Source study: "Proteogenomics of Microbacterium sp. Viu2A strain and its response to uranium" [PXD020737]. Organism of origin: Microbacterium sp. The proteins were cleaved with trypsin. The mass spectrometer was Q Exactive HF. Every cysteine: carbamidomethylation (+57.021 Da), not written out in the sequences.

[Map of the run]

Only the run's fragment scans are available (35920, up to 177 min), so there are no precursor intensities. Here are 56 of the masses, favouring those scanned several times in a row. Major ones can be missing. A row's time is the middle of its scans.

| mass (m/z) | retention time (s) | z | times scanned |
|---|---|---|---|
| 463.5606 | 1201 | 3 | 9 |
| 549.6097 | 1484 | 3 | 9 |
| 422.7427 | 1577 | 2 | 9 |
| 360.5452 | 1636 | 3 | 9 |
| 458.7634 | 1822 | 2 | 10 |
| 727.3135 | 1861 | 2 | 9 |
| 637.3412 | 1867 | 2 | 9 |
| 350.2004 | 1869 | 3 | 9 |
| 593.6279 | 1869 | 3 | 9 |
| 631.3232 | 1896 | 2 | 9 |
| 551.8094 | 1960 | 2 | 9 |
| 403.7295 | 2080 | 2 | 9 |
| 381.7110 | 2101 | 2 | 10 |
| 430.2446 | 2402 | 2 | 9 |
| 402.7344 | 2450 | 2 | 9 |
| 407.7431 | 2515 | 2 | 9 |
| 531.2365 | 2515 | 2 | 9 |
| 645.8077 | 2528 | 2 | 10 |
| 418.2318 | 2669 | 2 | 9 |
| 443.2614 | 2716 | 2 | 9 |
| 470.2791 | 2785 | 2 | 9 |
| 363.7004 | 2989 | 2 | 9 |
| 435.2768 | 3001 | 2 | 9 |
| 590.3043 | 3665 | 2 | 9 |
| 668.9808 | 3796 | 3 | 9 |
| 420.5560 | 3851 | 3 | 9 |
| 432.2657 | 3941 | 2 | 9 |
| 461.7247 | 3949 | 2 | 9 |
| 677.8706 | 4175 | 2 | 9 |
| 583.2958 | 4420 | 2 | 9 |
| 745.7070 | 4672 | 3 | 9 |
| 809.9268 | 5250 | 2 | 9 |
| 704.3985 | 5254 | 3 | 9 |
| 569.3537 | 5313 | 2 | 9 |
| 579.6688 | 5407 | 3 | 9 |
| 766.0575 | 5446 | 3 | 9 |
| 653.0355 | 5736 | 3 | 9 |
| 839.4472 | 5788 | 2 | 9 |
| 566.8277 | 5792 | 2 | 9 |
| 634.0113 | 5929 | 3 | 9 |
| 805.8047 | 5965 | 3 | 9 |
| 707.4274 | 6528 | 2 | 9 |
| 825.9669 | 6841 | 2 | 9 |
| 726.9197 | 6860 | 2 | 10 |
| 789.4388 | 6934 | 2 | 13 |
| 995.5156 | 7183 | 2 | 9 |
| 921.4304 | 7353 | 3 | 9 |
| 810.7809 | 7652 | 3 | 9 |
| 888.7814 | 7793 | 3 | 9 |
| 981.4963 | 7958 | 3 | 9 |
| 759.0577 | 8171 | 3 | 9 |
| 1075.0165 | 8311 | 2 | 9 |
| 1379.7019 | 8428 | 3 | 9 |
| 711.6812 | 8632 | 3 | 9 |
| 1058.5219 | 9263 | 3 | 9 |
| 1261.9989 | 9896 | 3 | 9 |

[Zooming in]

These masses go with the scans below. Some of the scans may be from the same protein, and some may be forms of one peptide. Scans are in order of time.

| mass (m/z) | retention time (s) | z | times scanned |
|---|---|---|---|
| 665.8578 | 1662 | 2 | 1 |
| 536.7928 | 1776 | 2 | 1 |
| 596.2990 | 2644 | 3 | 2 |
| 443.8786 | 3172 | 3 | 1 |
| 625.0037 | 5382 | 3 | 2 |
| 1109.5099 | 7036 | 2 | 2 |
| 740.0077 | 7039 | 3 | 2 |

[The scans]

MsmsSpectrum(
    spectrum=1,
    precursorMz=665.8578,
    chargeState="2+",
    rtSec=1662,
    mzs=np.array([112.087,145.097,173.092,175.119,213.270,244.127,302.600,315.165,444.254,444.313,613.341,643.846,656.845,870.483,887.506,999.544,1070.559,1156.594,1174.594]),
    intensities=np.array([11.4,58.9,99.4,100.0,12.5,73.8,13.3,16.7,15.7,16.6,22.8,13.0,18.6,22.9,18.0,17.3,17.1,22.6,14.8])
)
Fragment annotation:
112.087	imm R-NH3
145.097	a2
173.092	b2
175.119	y1
244.127	b3
315.165	b4
444.254	y8²⁺
613.341	y5-NH3
656.845	parent-H2O²⁺
870.483	y8-NH3
887.506	y8
1070.559	y10-NH3
1156.594	b12
Top hit: TAAAEGTVGELRR 90%

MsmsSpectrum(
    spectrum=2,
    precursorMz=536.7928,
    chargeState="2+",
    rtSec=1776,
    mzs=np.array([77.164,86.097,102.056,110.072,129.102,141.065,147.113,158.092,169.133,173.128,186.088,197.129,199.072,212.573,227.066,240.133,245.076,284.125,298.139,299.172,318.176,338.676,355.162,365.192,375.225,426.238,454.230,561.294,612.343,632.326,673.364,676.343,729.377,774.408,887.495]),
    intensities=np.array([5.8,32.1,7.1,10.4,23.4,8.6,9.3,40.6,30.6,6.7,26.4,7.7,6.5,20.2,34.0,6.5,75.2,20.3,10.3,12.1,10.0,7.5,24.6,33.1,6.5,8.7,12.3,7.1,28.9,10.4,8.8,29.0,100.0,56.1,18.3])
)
Fragment annotation:
86.097	imm L/I
129.102	y1-H2O
147.113	y1
158.092	a2
186.088	b2
299.172	b3
318.176	y4
673.364	y8
774.408	y9
887.495	y10
Top hit: NALTGQGIGGGK 90%

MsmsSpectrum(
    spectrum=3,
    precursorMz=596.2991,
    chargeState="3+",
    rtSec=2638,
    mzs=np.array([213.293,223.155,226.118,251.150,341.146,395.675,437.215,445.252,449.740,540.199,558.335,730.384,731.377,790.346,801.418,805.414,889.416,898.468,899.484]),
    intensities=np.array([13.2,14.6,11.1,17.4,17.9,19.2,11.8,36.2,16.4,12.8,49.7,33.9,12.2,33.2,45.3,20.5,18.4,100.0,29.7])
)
Fragment annotation:
223.155	a2
226.118	PAG internal
251.150	b2
341.146	PAGD internal
395.675	b7²⁺
437.215	b4
445.252	y5
449.740	y10²⁺
558.335	y6
730.384	y8
790.346	b7
801.418	y9
889.416	b8
898.468	y10
Top hit: HLGEHTDVPAGDIGVGGR 90%

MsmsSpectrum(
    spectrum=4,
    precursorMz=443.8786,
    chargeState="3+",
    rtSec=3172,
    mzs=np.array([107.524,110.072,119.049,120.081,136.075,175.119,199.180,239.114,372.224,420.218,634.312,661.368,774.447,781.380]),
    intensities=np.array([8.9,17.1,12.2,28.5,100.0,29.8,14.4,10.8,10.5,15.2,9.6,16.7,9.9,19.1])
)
Fragment annotation:
110.072	imm H
120.081	imm F
136.075	imm Y
175.119	y1
239.114	TH internal
420.218	y4
634.312	y6
781.380	y7
Top hit: YFTHFDVASSR 90%

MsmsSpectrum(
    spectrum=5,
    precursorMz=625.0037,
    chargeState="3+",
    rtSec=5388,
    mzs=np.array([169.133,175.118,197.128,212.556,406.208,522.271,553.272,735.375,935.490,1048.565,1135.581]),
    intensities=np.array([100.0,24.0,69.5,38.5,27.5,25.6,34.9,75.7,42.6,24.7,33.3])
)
Fragment annotation:
169.133	a2
175.118	y1
197.128	b2
522.271	y4
735.375	y6
935.490	y8
1048.565	y9
Top hit: VPVFTGHSLSINVEFAR 90%

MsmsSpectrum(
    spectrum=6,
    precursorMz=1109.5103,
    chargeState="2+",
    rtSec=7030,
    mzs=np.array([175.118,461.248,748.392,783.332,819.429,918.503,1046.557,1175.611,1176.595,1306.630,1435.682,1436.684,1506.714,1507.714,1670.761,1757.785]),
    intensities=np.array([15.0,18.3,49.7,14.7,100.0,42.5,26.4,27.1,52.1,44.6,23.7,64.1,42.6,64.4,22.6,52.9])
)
Fragment annotation:
175.118	y1
461.248	y4
748.392	y7
783.332	b8
819.429	y8
918.503	y9
1046.557	y10
1175.611	y11
1306.630	y12
1435.682	y13
1506.714	y14
1507.714	y14+i
1757.785	b17
Top hit: ADFGASYAEMEQVASSLSQAR 99%

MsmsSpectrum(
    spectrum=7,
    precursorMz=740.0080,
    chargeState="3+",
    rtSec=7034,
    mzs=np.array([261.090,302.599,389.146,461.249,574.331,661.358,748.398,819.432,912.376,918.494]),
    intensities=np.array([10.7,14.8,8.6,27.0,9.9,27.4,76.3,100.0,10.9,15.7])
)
The same neutral mass as scan 6, in a different charge state and at about the same time. Recurring here: that scan's y4, y7, y8 and y9.
Fragment annotation:
261.090	EM internal
389.146	MEQ internal
461.249	y4
574.331	y5
661.358	y6
748.398	y7
819.432	y8
912.376	b9
918.494	y9
Top hit: ADFGASYAEMEQVASSLSQAR 90%

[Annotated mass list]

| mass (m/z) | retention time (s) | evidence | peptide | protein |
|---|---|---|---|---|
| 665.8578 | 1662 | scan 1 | TAAAEGTVGELRR | pckG |
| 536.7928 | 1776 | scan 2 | NALTGQGIGGGK | gdhA |
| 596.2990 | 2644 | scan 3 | HLGEHTDVPAGDIGVGGR | gdhA |
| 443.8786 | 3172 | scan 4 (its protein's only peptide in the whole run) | YFTHFDVASSR | DUF2252 domain-containing protein (A0ACD4B641) (rests on one peptide) |
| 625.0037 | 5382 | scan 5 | VPVFTGHSLSINVEFAR | asd |
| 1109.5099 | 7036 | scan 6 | ADFGASYAEMEQVASSLSQAR | WXG100 family type VII secretion target (A0AAD3X157) |
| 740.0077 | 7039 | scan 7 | ADFGASYAEMEQVASSLSQAR | WXG100 family type VII secretion target (A0AAD3X157) |

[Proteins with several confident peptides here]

- Scans 2 and 3: 2 peptides of NADP-specific glutamate dehydrogenase (gdhA, A0ACD4B3I3, Microbacterium maritypicum). These scans cover residues 126-137 and 166-183 of its 456 residues.